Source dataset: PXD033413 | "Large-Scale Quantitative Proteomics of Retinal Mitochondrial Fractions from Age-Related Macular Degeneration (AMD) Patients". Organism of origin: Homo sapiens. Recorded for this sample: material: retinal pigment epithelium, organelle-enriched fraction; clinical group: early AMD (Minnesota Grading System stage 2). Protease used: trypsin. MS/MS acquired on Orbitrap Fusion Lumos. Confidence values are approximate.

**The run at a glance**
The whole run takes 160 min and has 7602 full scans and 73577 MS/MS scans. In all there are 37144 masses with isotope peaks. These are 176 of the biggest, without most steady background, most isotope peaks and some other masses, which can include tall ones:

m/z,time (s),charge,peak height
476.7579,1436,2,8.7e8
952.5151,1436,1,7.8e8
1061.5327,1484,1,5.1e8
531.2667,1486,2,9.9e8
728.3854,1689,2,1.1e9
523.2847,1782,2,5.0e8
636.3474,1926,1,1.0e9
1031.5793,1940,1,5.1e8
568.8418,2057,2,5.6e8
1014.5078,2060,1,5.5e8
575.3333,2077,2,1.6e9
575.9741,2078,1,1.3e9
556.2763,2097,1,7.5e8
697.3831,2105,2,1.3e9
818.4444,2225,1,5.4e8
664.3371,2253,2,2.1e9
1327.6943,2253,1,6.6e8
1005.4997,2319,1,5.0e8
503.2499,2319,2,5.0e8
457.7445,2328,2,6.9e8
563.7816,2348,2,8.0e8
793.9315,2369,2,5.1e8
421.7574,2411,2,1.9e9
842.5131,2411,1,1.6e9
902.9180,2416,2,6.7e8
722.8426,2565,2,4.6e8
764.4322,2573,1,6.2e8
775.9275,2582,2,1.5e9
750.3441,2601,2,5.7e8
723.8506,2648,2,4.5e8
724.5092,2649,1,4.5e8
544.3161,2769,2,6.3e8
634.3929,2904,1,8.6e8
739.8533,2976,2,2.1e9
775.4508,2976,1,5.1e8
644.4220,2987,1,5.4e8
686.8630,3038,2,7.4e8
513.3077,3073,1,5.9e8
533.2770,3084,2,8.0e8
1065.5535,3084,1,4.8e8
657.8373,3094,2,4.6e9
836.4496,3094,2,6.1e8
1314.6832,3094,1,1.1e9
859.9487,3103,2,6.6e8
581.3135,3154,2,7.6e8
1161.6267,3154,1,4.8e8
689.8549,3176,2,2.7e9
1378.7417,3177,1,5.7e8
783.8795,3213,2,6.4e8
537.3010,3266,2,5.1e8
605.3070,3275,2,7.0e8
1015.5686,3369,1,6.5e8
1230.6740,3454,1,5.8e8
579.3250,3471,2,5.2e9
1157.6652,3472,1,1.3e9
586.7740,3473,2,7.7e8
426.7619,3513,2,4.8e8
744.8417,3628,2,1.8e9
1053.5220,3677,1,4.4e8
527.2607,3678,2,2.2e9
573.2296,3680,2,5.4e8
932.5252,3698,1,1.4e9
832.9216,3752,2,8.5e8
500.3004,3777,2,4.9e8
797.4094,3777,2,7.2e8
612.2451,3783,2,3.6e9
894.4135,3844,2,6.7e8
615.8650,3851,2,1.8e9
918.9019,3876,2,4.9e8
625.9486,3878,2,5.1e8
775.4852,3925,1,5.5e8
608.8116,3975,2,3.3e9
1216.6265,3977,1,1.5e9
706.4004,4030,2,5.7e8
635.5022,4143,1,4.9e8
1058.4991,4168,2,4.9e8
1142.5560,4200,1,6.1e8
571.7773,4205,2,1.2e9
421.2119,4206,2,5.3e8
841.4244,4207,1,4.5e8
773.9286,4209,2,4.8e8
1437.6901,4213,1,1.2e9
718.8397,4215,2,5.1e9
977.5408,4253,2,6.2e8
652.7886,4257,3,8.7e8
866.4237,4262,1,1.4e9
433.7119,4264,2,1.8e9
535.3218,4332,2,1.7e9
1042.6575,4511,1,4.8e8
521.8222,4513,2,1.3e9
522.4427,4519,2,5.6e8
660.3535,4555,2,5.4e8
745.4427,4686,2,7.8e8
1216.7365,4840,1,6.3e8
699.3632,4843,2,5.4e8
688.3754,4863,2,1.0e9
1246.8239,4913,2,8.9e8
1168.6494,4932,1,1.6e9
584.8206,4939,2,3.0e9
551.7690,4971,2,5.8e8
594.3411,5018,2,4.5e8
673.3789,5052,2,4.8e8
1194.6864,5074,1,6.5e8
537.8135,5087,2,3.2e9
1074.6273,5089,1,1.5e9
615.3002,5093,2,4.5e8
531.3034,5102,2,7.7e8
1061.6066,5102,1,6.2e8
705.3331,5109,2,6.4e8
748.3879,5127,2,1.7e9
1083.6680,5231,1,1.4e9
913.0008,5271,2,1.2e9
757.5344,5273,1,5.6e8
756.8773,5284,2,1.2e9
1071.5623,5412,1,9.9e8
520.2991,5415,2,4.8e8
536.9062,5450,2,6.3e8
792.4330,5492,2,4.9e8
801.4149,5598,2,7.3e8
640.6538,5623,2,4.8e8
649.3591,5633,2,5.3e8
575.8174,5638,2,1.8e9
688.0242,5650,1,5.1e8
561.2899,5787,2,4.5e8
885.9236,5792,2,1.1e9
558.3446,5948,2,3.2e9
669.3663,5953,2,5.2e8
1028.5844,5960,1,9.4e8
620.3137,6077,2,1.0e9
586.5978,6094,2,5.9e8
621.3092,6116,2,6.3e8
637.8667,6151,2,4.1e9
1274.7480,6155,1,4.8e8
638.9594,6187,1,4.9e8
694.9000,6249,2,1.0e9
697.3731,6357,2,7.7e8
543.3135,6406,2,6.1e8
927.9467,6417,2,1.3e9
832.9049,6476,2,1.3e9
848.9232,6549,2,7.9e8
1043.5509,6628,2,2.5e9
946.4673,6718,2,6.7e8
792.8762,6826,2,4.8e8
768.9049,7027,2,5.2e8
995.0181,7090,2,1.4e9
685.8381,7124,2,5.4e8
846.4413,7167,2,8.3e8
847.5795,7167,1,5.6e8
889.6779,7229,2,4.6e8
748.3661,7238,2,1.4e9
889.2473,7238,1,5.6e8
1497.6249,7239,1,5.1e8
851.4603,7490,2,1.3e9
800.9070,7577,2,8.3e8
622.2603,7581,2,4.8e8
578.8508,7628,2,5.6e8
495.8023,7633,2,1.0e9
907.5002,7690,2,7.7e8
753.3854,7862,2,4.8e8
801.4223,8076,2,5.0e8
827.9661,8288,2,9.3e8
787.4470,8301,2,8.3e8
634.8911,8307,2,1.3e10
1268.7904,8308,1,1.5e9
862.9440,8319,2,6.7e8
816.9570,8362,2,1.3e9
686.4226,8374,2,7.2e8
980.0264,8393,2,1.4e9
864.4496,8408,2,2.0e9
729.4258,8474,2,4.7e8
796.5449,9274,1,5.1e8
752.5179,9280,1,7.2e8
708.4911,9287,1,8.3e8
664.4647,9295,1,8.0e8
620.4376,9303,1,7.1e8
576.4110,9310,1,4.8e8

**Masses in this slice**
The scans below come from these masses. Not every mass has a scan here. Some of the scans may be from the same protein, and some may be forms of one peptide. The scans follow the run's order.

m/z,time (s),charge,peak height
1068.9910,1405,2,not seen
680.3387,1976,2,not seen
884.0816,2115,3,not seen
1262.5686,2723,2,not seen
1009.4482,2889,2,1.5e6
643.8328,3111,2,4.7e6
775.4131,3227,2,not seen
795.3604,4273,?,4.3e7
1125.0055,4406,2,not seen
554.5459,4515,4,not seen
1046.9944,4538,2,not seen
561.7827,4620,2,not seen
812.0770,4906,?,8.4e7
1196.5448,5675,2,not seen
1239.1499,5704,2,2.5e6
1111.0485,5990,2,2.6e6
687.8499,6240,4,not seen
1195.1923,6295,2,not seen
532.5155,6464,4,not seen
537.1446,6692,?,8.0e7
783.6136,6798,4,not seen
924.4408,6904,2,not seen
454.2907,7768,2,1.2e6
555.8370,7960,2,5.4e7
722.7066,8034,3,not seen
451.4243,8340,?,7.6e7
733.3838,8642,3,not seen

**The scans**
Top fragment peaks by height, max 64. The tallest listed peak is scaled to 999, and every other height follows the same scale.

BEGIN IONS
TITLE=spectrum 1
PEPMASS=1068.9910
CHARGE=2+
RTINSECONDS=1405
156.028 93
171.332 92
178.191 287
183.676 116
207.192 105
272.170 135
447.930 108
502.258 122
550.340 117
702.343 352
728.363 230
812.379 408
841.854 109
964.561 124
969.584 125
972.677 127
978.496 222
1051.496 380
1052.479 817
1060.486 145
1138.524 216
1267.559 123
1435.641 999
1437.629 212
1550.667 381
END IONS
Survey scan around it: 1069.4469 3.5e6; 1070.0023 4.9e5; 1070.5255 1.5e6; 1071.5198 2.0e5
Possible sequences:
#1 VSQGSKDPAEGD[-18.0106]GAQPEETPR, probability 35%
Protein: Neutral alpha-glucosidase AB (GANAB, Q14697), if the peptide is right
Labelled peaks: {"y2": 272.170, "y4": 502.258, "b7": 702.343, "y6": 728.363, "p-NH3^2+": 1060.486, "y11": 1138.524, "y12": 1267.559, "y14": 1435.641, "y15": 1550.667}

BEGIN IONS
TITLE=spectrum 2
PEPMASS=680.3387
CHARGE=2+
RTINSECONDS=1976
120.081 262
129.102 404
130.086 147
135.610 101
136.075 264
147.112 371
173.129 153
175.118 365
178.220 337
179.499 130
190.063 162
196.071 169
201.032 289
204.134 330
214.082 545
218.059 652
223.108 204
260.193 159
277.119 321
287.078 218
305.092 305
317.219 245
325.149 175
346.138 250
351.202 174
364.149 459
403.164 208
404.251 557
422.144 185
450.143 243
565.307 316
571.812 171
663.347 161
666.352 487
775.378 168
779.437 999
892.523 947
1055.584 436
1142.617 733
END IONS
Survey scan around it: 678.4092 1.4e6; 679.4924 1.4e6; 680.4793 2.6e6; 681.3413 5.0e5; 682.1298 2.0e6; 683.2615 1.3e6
Possible sequences:
#1 GC[+57.0215]SYLLNNYKK, probability 99%
Protein: Dol-P-Man:Man(7)GlcNAc(2)-PP-Dol alpha-1,6-mannosyltransferase (ALG12, Q9BV10)
Labelled peaks: {"y1-H2O": 129.102, "y1-NH3": 130.086, "immonium Y": 136.075, "y1": 147.112, "a2": 190.063, "b2": 218.059, "b3-H2O": 287.078, "b3": 305.092, "b4-H2O": 450.143, "y9^2+": 571.812, "y5": 666.352, "y6": 779.437, "y7": 892.523, "y8": 1055.584, "y9": 1142.617}

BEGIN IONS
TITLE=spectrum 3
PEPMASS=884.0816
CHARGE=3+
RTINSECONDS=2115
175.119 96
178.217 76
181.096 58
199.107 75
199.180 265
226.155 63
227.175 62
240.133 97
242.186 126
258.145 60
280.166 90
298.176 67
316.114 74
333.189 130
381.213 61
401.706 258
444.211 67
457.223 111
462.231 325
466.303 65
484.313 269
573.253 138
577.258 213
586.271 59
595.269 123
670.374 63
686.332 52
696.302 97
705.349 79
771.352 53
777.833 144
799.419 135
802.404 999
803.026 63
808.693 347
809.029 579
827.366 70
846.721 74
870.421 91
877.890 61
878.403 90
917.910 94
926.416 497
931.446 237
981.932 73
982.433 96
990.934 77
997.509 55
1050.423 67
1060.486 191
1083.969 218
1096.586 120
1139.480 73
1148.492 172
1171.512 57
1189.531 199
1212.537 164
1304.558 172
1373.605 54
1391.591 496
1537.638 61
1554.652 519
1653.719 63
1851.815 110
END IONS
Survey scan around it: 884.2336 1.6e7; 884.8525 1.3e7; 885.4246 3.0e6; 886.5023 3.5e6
Possible sequences:
#1 LLKEGEEPTVYSDEEEPKDESAR, probability 99%
Protein: Membrane-associated progesterone receptor component 1 (PGRMC1, O00264)
Labelled peaks: {"y1": 175.119, "int. PT-H2O": 181.096, "int. PT": 199.107, "a2": 199.180, "int. PK": 226.155, "b2": 227.175, "int. KE-H2O": 240.133, "int. LK": 242.186, "int. KE": 258.145, "int. PTV-H2O": 280.166, "int. PTV": 298.176, "int. EGE": 316.114, "y3": 333.189, "y7^2+": 401.706, "int. KEGE": 444.211, "y8-H2O^2+": 457.223, "y4": 462.231, "b4-H2O": 466.303, "b4": 484.313, "y5": 577.258, "y10-H2O^2+": 586.271, "y10^2+": 595.269, "b6": 670.374, "y12^2+": 696.302, "y6": 705.349, "y13^2+": 777.833, "b7": 799.419, "y7": 802.404, "y21^3+": 808.693, "y21^3+ 13C": 809.029, "y14^2+": 827.366, "y15^2+": 877.890, "p-NH3^3+": 878.403, "y16-NH3^2+": 917.910, "y16^2+": 926.416, "y8": 931.446, "y17-H2O^2+": 981.932, "y17-NH3^2+": 982.433, "y17^2+": 990.934, "b9": 997.509, "y9": 1060.486, "y19^2+": 1083.969, "b10": 1096.586, "y20-H2O^2+": 1139.480, "y20^2+": 1148.492, "y10-H2O": 1171.512, "y10": 1189.531, "y21^2+": 1212.537, "y11": 1304.558, "y12": 1391.591, "y13-NH3": 1537.638, "y13": 1554.652, "y14": 1653.719, "y16": 1851.815}

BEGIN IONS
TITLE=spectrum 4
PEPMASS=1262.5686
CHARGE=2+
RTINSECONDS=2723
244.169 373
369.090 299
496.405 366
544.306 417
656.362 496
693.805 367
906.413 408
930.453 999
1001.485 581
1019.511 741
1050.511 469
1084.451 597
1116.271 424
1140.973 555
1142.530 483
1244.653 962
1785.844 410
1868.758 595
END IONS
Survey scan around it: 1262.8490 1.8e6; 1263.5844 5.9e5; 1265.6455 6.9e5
Possible sequences: no confident match

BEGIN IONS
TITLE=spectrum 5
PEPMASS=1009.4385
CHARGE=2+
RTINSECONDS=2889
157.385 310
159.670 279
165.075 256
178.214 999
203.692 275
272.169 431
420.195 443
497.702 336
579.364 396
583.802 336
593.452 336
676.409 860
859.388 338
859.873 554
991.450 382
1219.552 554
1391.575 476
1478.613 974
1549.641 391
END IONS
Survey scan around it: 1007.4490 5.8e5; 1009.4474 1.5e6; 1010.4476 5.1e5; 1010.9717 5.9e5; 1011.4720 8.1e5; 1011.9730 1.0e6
Possible sequences:
#1 GDQPAASGDSDDD[-18.0106]EPPPLPR, probability 10%
#2 GDQPAASGDSD[-18.0106]DDEPPPLPR, probability 10%
#3 GDQPAASGDSDD[-18.0106]DEPPPLPR, probability 10%
The fragments leave the site open.
Protein: Membrane-associated progesterone receptor component 1 (PGRMC1, O00264), if the peptide is right
Labelled peaks for the first candidate: {"y2": 272.169, "y5": 579.364, "y6": 676.409, "y17^2+": 859.388, "y11": 1219.552, "y13": 1391.575, "y14": 1478.613, "y15": 1549.641}

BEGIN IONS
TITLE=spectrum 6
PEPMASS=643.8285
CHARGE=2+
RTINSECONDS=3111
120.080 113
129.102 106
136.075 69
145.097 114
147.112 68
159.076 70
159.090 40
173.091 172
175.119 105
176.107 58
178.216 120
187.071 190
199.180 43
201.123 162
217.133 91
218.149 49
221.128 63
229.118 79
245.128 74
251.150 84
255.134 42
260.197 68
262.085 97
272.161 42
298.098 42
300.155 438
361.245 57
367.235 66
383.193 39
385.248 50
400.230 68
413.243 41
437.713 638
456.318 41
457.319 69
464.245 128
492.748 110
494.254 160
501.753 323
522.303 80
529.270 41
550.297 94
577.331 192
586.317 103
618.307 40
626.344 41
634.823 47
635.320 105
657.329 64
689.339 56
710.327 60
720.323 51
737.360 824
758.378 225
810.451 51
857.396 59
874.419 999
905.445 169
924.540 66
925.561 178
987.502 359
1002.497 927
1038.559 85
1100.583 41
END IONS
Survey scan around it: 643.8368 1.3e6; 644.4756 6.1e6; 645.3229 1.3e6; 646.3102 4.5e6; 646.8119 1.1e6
Possible sequences:
#1 DALLHC[+57.0215]LTTSR, probability 99%
Protein: Long-chain fatty acid transport protein 4 (SLC27A4, Q6P1M0)
Labelled peaks: {"a2": 159.076, "y1": 175.119, "b2": 187.071, "int. LH": 251.150, "a3": 272.161, "int. HC[+57.0215]": 298.098, "b3": 300.155, "b4": 413.243, "y7^2+": 437.713, "y4": 464.245, "y8^2+": 494.254, "a5": 522.303, "b5": 550.297, "y5": 577.331, "y10^2+": 586.317, "p-H2O^2+": 634.823, "p-NH3^2+": 635.320, "b6": 710.327, "y6": 737.360, "y7-NH3": 857.396, "y7": 874.419, "y8": 987.502, "y9": 1100.583}

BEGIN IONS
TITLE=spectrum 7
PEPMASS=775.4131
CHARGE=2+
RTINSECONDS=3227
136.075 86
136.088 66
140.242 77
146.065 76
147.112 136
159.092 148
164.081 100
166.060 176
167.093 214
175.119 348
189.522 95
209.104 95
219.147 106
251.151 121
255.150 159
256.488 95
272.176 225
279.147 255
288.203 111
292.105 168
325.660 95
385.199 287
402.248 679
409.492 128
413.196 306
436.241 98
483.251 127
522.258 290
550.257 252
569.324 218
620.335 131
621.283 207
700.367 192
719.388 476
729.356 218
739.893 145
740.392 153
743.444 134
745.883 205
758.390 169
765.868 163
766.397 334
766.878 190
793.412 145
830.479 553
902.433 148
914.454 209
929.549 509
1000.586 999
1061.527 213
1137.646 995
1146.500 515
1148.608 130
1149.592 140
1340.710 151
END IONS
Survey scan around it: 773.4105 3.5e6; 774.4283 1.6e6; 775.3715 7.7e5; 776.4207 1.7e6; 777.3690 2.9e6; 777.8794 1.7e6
Possible sequences:
#1 AFGHHAVSLLDGGLR, probability 99%
Protein: 3-mercaptopyruvate sulfurtransferase (MPST, P25325)
Labelled peaks: {"y1": 175.119, "int. HA": 209.104, "y2": 288.203, "a4": 385.199, "y4": 402.248, "b4": 413.196, "a5": 522.258, "b5": 550.257, "y11^2+": 569.324, "y14^2+": 739.893, "y14^2+ 13C": 740.392, "y7": 743.444, "y8": 830.479, "y9": 929.549, "y10": 1000.586, "y11": 1137.646, "b11": 1148.608}

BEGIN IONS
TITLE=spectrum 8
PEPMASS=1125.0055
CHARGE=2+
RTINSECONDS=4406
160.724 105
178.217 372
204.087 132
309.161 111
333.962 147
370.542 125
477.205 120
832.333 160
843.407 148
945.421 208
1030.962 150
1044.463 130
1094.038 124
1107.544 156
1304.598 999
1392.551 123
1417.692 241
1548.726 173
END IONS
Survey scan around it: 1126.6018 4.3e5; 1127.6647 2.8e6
Possible sequences:
#1 TSPYDHMLPGAEHFAEYAGR, probability 90%
Protein: 3-mercaptopyruvate sulfurtransferase (MPST, P25325)
Labelled peaks: {"b7": 832.333, "y15^2+": 843.407, "b8": 945.421, "y18^2+": 1030.962, "y12": 1304.598, "y13": 1417.692, "y14": 1548.726}

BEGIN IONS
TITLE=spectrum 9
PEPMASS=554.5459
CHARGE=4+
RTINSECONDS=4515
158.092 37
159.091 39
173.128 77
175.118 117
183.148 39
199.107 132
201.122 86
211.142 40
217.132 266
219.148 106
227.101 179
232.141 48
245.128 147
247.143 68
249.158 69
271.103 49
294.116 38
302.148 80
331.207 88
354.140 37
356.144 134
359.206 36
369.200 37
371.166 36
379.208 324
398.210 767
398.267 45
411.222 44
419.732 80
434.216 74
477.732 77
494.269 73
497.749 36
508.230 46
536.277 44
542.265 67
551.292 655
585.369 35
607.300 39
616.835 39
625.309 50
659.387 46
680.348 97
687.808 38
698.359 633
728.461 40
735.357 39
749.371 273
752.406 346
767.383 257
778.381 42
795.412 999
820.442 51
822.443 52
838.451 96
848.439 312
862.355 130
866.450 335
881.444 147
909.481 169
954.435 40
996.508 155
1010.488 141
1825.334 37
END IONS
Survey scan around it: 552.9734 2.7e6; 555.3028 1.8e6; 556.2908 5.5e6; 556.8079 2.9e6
Possible sequences:
#1 YLLKPLIGAYESPC[+57.0215]QLHGR, probability 90%
Protein: WD repeat-containing protein 81 (WDR81, Q562E7)
Labelled peaks: {"y1-NH3": 158.092, "y1": 175.118, "y2": 232.141, "a2": 249.158, "y3": 369.200, "y7^2+": 434.216, "y8^2+": 477.732, "y12^2+": 687.808, "b6": 728.461, "y13-H2O^2+": 735.357}
Probable second peptide in the scan: IQHPFGSVPFGYGVR, charge 3, m/z 554.29; its peaks: y3 331.207, b3 379.208, y4 494.269, y5 551.292, b6 680.348, y6 698.359, b7 767.383, y7 795.412, b8 866.450

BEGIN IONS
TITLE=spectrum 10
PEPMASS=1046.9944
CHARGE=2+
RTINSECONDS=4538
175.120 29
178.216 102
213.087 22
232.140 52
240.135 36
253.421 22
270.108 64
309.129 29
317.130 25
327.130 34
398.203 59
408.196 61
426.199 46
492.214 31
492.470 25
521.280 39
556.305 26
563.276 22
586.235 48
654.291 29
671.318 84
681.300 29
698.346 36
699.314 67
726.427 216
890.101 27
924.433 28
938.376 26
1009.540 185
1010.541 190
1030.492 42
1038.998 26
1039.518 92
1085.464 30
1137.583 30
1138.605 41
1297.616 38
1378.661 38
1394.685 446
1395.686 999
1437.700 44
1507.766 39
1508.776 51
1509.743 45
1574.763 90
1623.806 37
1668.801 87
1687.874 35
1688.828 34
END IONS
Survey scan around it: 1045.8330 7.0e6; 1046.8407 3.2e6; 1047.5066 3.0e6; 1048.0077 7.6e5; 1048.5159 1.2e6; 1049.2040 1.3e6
Possible sequences:
#1 GPDGVC[+57.0215]IPC[+57.0215]QPGEPGQLVGR, probability 99%
Protein: Long-chain fatty acid transport protein 4 (SLC27A4, Q6P1M0)
Labelled peaks: {"y1": 175.120, "y2": 232.140, "b3": 270.108, "int. GVC[+57.0215]": 317.130, "b4": 327.130, "a5": 398.203, "b5": 426.199, "b6": 586.235, "a7": 671.318, "b7-H2O": 681.300, "b7": 699.314, "y7": 726.427, "b9-H2O": 938.376, "y10": 1009.540, "y10 13C": 1010.541, "y12": 1297.616, "y13": 1394.685, "y14": 1507.766, "y14 13C": 1508.776}

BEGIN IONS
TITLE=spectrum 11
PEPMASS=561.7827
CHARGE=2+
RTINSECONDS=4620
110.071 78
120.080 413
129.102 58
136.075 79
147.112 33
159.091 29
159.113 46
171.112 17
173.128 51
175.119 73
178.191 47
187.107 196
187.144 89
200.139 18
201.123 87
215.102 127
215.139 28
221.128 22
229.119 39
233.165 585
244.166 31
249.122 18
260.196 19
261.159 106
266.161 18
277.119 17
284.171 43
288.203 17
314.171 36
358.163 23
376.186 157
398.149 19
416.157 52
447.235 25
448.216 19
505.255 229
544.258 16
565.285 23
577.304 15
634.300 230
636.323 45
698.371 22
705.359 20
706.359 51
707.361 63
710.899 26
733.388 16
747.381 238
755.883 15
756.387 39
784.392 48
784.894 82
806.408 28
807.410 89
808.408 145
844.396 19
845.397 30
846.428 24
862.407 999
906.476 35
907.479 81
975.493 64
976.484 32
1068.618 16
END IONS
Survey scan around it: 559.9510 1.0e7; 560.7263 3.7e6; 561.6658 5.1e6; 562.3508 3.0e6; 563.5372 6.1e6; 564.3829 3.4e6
Possible sequences:
#1 FIDLEGC[+57.0215]IR, probability 99%
Protein: Retinaldehyde dehydrogenase 3 (ALDH1A3, P47895)
Labelled peaks: {"immonium F": 120.080, "y1": 175.119, "int. ID-CO": 201.123, "int. ID": 229.119, "a2": 233.165, "b2": 261.159, "y2": 288.203, "int. DLE": 358.163, "b3": 376.186, "y4": 505.255, "y5": 634.300, "y6": 747.381, "y7-H2O": 844.396, "y7": 862.407, "y8": 975.493}

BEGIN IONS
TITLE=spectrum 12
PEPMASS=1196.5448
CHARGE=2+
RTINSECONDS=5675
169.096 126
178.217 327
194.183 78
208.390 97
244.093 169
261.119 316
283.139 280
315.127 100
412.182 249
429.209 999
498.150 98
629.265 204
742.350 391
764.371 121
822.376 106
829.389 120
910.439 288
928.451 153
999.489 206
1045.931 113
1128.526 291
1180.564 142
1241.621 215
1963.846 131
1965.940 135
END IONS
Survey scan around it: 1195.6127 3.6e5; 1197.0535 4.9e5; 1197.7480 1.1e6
Possible sequences:
#1 AYHEQLSVAEITNAC[+57.0215]FEPANQ, probability 99%
Protein: Tubulin alpha-1A chain (TUBA1A, Q71U36) (or a close relative)
Labelled peaks: {"int. PA": 169.096, "y2-NH3": 244.093, "y2": 261.119, "int. PAN": 283.139, "y3-NH3": 315.127, "y4-NH3": 412.182, "y4": 429.209, "b5": 629.265, "b6": 742.350, "b14^2+": 764.371, "b7": 829.389, "b8-H2O": 910.439, "b8": 928.451, "b9": 999.489, "b10": 1128.526, "b11": 1241.621}

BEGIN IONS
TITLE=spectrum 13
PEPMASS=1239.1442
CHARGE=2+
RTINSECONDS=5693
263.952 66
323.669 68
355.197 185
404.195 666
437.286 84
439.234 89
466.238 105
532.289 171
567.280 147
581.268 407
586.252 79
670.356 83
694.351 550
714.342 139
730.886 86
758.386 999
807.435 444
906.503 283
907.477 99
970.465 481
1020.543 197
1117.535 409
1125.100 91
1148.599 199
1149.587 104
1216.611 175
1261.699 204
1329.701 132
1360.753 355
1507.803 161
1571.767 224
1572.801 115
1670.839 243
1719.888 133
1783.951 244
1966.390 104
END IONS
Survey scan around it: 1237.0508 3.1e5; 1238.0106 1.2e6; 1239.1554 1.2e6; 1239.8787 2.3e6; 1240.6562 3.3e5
Possible sequences:
#1 IDTHNIIVNQLVFPDPEKPC[+57.0215]K, probability 99%
Protein: ATPase GET3 (GET3, O43681)
Labelled peaks: {"int. PEK": 355.197, "y3": 404.195, "int. THNI": 466.238, "y4": 532.289, "int. PDPEK": 567.280, "b5": 581.268, "b6": 694.351, "y6": 758.386, "b7": 807.435, "b8": 906.503, "y8": 970.465, "b9": 1020.543, "y9": 1117.535, "y19^2+": 1125.100, "b10": 1148.599, "y10": 1216.611, "b11": 1261.699, "y11": 1329.701, "b12": 1360.753, "b13": 1507.803, "y13": 1571.767, "y14": 1670.839, "b15": 1719.888, "y15": 1783.951}

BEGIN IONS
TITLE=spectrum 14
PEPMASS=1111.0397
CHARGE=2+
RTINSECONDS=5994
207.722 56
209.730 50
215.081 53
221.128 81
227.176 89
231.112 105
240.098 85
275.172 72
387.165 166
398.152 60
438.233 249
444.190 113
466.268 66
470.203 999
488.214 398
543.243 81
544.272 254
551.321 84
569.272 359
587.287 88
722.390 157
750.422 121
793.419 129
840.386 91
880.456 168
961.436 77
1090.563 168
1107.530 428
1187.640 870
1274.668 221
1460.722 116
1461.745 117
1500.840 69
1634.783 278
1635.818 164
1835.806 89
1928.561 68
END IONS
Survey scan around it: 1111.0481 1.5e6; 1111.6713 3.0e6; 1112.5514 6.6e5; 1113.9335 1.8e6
Possible sequences:
#1 [-17.0265]-QQFTVSSGESPPLSAGNIYQK, probability 99%
Protein: WD repeat-containing protein 81 (WDR81, Q562E7)
Labelled peaks: {"b2": 240.098, "y2": 275.172, "b3": 387.165, "y3": 438.233, "int. PPLSA": 466.268, "b4-H2O": 470.203, "b4": 488.214, "y4": 551.321, "b5-H2O": 569.272, "b5": 587.287, "y6": 722.390, "y7": 793.419, "y8": 880.456, "y11": 1187.640, "y12": 1274.668, "y14": 1460.722, "y16": 1634.783}

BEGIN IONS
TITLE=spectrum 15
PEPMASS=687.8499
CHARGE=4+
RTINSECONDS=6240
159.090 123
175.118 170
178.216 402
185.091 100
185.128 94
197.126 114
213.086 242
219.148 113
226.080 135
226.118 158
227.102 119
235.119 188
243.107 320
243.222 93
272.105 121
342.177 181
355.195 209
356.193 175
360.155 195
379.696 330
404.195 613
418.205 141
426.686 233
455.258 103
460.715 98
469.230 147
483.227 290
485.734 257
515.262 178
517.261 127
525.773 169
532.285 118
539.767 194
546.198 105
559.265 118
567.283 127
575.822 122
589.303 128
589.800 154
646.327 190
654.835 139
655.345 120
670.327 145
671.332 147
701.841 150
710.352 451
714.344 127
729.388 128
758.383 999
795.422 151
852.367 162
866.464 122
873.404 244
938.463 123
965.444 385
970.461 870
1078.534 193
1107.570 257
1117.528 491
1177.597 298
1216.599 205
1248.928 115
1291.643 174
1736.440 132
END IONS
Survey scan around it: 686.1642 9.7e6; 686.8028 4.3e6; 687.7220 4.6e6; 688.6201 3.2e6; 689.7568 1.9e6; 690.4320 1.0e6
Compared with scan 13, the neutral mass is about 271.10 Da heavier. Recurring here: that scan's y3, y4, y6, y8, y9 and y10. Shifted by that mass: that scan's b5 to 852.367 (b7 here), b6 to 965.444 (b8 here), b7 to 1078.534 (b9 here), b8 to 1177.597 (b10 here), b9 to 1291.643 (b11 here).
Possible sequences:
#1 C[+39.9949]KIDTHNIIVNQLVFPDPEKPC[+57.0215]K, probability 75%
Protein: ATPase GET3 (GET3, O43681), if the peptide is right
Labelled peaks: {"int. PD-CO": 185.091, "int. PD": 213.086, "int. PE": 227.102, "int. NQ": 243.107, "b2": 272.105, "int. VNQ": 342.177, "int. PEK": 355.195, "int. NQL": 356.193, "int. FPD": 360.155, "y6^2+": 379.696, "y3": 404.195, "b7^2+": 426.686, "int. IVNQ": 455.258, "b8^2+": 483.227, "y8^2+": 485.734, "y4-NH3": 515.262, "y4": 532.285, "b9^2+": 539.767, "y9^2+": 559.265, "b10^2+": 589.303, "b10^2+ 13C": 589.800, "b11^2+": 646.327, "b12-NH3^2+": 701.841, "b12^2+": 710.352, "y6": 758.383, "b7": 852.367, "y7": 873.404, "b8": 965.444, "y8": 970.461, "b9": 1078.534, "y9": 1117.528, "b10": 1177.597, "y10": 1216.599, "b11": 1291.643}

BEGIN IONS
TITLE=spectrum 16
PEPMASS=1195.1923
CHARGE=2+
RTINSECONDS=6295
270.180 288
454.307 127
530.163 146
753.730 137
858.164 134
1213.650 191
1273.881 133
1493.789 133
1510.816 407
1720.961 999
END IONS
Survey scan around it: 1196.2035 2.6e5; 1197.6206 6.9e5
Possible sequences:
#1 VVALASKPLPTVPSLEAAQQLTR, probability 60%
Protein: Polyamine-transporting ATPase 13A2 (ATP13A2, Q9NQ11), if the peptide is right
Labelled peaks: {"b3": 270.180, "b5": 454.307, "y11": 1213.650, "y14-NH3": 1493.789, "y14": 1510.816, "y16": 1720.961}

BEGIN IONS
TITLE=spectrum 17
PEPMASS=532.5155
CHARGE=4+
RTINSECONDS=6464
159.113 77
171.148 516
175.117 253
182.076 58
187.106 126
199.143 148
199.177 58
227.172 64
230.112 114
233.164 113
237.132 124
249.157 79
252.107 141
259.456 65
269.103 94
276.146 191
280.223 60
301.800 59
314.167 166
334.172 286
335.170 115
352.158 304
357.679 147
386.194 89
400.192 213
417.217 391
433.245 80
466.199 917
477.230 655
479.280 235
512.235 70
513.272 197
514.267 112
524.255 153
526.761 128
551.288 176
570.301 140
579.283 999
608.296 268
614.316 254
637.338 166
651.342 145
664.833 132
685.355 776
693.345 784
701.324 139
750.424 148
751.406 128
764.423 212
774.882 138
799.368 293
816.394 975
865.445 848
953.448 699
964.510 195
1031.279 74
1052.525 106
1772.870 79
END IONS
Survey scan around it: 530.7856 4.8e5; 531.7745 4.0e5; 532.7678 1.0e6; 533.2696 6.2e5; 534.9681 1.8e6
Possible sequences:
#1 DVHNIYGLYVHMATAD[-18.0106]GLR, probability 80%
Protein: Neutral alpha-glucosidase AB (GANAB, Q14697), if the peptide is right
Labelled peaks: {"y1": 175.117, "a2": 187.106, "int. VH": 237.132, "int. HN": 252.107, "int. HM": 269.103, "y7-H2O^2+": 334.172, "b3": 352.158, "b7^2+": 400.192, "b4": 466.199, "y9^2+": 477.230, "y5": 513.272, "y10^2+": 526.761, "a5": 551.288, "b5": 579.283, "y11^2+": 608.296, "y6": 614.316, "y12^2+": 664.833, "y7": 685.355, "y13^2+": 693.345, "y14^2+": 774.882, "b7": 799.368, "y8": 816.394, "y9": 953.448, "y10": 1052.525}

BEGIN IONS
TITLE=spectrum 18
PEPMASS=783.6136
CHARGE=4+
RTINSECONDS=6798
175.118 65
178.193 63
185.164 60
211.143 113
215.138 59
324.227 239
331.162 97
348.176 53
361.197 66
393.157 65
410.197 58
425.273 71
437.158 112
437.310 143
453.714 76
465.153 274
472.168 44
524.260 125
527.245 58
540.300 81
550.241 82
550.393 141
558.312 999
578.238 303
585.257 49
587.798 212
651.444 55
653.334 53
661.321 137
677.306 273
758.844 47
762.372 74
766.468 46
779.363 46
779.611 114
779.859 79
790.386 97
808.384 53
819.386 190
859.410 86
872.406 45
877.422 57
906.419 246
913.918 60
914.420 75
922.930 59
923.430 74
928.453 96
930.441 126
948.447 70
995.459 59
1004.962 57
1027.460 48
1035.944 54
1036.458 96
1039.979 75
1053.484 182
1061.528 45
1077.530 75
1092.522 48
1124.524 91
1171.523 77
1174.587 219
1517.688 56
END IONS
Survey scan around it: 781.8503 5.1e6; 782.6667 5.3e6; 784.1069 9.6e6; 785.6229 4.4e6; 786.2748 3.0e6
Possible sequences:
#1 C[+39.9949]SPHLVLSALTSDNHGATYAFSGTHYWR, probability 70%
Protein: Hemopexin (HPX, P02790), if the peptide is right
Labelled peaks: {"y1": 175.118, "int. LT": 215.138, "y4^2+": 331.162, "y2": 361.197, "y6^2+": 410.197, "a4": 437.158, "y7^2+": 453.714, "b4": 465.153, "y3": 524.260, "y8^2+": 527.245, "a5": 550.241, "b5": 578.238, "y4": 661.321, "b6": 677.306, "y13^2+": 758.844, "y5": 762.372, "p-NH3^4+": 779.363, "p-NH3^4+ 13C": 779.611, "p-NH3^4+ 13C2": 779.859, "b7": 790.386, "b15^2+": 808.384, "y6": 819.386, "b8-H2O": 859.410, "b17^2+": 872.406, "b8": 877.422, "y7": 906.419, "b18-H2O^2+": 913.918, "b18-NH3^2+": 914.420, "b18^2+": 922.930, "b18^2+ 13C": 923.430, "b9-H2O": 930.441, "b9": 948.447, "b19-H2O^2+": 995.459, "y18^2+": 1035.944, "y8-NH3": 1036.458, "b20^2+": 1039.979, "y8": 1053.484, "y9": 1124.524, "y21^2+": 1171.523}

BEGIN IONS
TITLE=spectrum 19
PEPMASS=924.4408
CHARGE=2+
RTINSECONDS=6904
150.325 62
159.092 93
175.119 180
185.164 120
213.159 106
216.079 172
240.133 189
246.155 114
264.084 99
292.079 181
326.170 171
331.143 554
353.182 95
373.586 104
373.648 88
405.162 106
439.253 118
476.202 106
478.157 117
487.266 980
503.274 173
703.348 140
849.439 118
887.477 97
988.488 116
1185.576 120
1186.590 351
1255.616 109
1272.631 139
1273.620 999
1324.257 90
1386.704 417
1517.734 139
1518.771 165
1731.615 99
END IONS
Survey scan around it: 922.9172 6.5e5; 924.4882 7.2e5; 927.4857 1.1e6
Possible sequences:
#1 AVC[+57.0215]MLSN[-17.0265]TTAIAEAWAR, probability 70%
Protein: Tubulin alpha-1A chain (TUBA1A, Q71U36) (or a close relative), if the peptide is right
Labelled peaks: {"immonium W": 159.092, "y1": 175.119, "y2": 246.155, "int. C[+57.0215]M-CO": 264.084, "int. C[+57.0215]M": 292.079, "b3": 331.143, "int. C[+57.0215]ML": 405.162, "y4": 503.274, "y6": 703.348, "y8": 887.477, "y11": 1186.590, "y12-H2O": 1255.616, "y12": 1273.620, "y13": 1386.704, "y14": 1517.734}

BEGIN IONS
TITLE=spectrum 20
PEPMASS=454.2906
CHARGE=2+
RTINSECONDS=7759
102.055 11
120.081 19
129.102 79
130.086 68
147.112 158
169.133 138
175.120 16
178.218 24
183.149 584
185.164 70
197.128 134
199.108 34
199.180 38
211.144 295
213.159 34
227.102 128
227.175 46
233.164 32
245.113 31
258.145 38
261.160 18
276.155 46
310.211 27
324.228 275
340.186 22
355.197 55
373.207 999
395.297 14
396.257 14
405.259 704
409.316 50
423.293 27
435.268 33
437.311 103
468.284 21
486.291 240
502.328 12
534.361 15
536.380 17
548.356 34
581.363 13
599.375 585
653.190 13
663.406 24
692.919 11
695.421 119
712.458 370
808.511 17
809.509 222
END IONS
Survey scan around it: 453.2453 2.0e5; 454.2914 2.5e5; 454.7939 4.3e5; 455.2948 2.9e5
Possible sequences:
#1 VLFILFR, probability 90%
Protein: WD repeat-containing protein 81 (WDR81, Q562E7)
Labelled peaks: {"immonium F": 120.081, "y1": 175.120, "a2": 185.164, "b2": 213.159, "y3": 435.268, "y4": 548.356, "y5": 695.421, "y6": 808.511}

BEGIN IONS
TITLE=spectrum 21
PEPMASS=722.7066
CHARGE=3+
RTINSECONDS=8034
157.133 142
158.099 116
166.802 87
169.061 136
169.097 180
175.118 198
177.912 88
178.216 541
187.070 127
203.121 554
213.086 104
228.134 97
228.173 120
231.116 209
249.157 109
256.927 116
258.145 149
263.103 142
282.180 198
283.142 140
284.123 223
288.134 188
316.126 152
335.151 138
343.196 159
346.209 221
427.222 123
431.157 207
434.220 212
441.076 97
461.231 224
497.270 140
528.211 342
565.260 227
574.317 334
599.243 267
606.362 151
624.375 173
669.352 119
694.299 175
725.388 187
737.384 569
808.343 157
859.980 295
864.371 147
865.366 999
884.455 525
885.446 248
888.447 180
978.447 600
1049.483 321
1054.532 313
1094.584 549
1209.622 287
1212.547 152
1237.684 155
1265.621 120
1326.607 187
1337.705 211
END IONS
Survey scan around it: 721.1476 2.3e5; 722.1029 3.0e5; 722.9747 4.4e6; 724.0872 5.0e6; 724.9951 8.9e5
Possible sequences:
#1 EGFDPAIVKDPLFYLDAQK, probability 99%
Protein: Long-chain fatty acid transport protein 4 (SLC27A4, Q6P1M0)
Labelled peaks: {"b2-H2O": 169.061, "b2": 187.070, "y2-NH3": 258.145, "int. PAI": 282.180, "int. DPA": 284.123, "b3-H2O": 316.126, "int. VKD": 343.196, "y3": 346.209, "b4-H2O": 431.157, "y7-NH3^2+": 434.220, "y4": 461.231, "b5-H2O": 528.211, "y5": 574.317, "b6-H2O": 599.243, "y11^2+": 669.352, "y6": 737.384, "y7": 884.455, "b10-H2O": 1054.532, "y9": 1094.584, "y10": 1209.622, "b12-NH3": 1265.621, "y11": 1337.705}

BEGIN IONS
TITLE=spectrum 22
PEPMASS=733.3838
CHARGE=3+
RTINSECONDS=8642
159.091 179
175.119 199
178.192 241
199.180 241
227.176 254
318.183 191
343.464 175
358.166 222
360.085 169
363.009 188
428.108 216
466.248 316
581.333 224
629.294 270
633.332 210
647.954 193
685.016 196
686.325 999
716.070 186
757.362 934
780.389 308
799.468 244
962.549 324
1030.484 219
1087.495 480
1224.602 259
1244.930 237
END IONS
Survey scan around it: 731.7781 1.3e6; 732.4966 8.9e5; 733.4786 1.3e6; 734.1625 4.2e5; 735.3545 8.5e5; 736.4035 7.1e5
Possible sequences:
#1 GGVPSLIAGLFVGC[+57.0215]LAGYGAYR, probability 90%
Protein: Transmembrane protein 14A (TMEM14A, Q9Y6G1)
Labelled peaks: {"y1": 175.119, "int. LI-CO": 199.180, "int. LI": 227.176, "int. GLF": 318.183, "y4": 466.248, "y5": 629.294, "y6": 686.325, "y7": 757.362, "y9": 1030.484, "y10": 1087.495}

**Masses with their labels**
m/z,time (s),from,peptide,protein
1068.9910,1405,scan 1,VSQGSKDPAEGD[-18.0106]GAQPEETPR (only a guess),"GANAB, if the peptide is right"
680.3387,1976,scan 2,GC[+57.0215]SYLLNNYKK,ALG12
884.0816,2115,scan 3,LLKEGEEPTVYSDEEEPKDESAR,PGRMC1
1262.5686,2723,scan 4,unknown,-
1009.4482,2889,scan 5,GDQPAASGDSDDD[-18.0106]EPPPLPR (only a guess),"PGRMC1, if the peptide is right"
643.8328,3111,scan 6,DALLHC[+57.0215]LTTSR,SLC27A4
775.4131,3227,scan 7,AFGHHAVSLLDGGLR,MPST
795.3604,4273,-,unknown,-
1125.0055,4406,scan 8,TSPYDHMLPGAEHFAEYAGR,MPST
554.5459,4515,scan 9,YLLKPLIGAYESPC[+57.0215]QLHGR,WDR81
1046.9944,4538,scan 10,GPDGVC[+57.0215]IPC[+57.0215]QPGEPGQLVGR,SLC27A4
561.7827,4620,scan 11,FIDLEGC[+57.0215]IR,ALDH1A3
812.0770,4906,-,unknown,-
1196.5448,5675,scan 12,AYHEQLSVAEITNAC[+57.0215]FEPANQ,TUBA1A (or a close relative)
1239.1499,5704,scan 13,IDTHNIIVNQLVFPDPEKPC[+57.0215]K,GET3
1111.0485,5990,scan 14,[-17.0265]-QQFTVSSGESPPLSAGNIYQK,WDR81
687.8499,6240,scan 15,C[+39.9949]KIDTHNIIVNQLVFPDPEKPC[+57.0215]K (uncertain),"GET3, if the peptide is right"
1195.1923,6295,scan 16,VVALASKPLPTVPSLEAAQQLTR (uncertain),"ATP13A2, if the peptide is right"
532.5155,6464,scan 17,DVHNIYGLYVHMATAD[-18.0106]GLR (uncertain),"GANAB, if the peptide is right"
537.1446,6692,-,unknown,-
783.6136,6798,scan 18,C[+39.9949]SPHLVLSALTSDNHGATYAFSGTHYWR (uncertain),"HPX, if the peptide is right"
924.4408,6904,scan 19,AVC[+57.0215]MLSN[-17.0265]TTAIAEAWAR (uncertain),"TUBA1A (or a close relative), if the peptide is right"
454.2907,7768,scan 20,VLFILFR,WDR81
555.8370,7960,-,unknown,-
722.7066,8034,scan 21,EGFDPAIVKDPLFYLDAQK,SLC27A4
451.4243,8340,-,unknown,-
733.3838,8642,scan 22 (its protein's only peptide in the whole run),GGVPSLIAGLFVGC[+57.0215]LAGYGAYR,TMEM14A (rests on one peptide)

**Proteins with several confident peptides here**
- Scans 6, 10 and 21: 3 peptides of Long-chain fatty acid transport protein 4 (SLC27A4, Q6P1M0). These scans cover residues 163-173, 431-450 and 604-622 of its 643 residues.
- Scans 7 and 8: 2 peptides of 3-mercaptopyruvate sulfurtransferase (MPST, P25325). These scans cover residues 69-88 and 119-133 of its 297 residues.
- Scans 9, 14 and 20: 3 peptides of WD repeat-containing protein 81 (WDR81, Q562E7). These scans cover residues 260-266, 961-979 and 1263-1283 of its 1941 residues.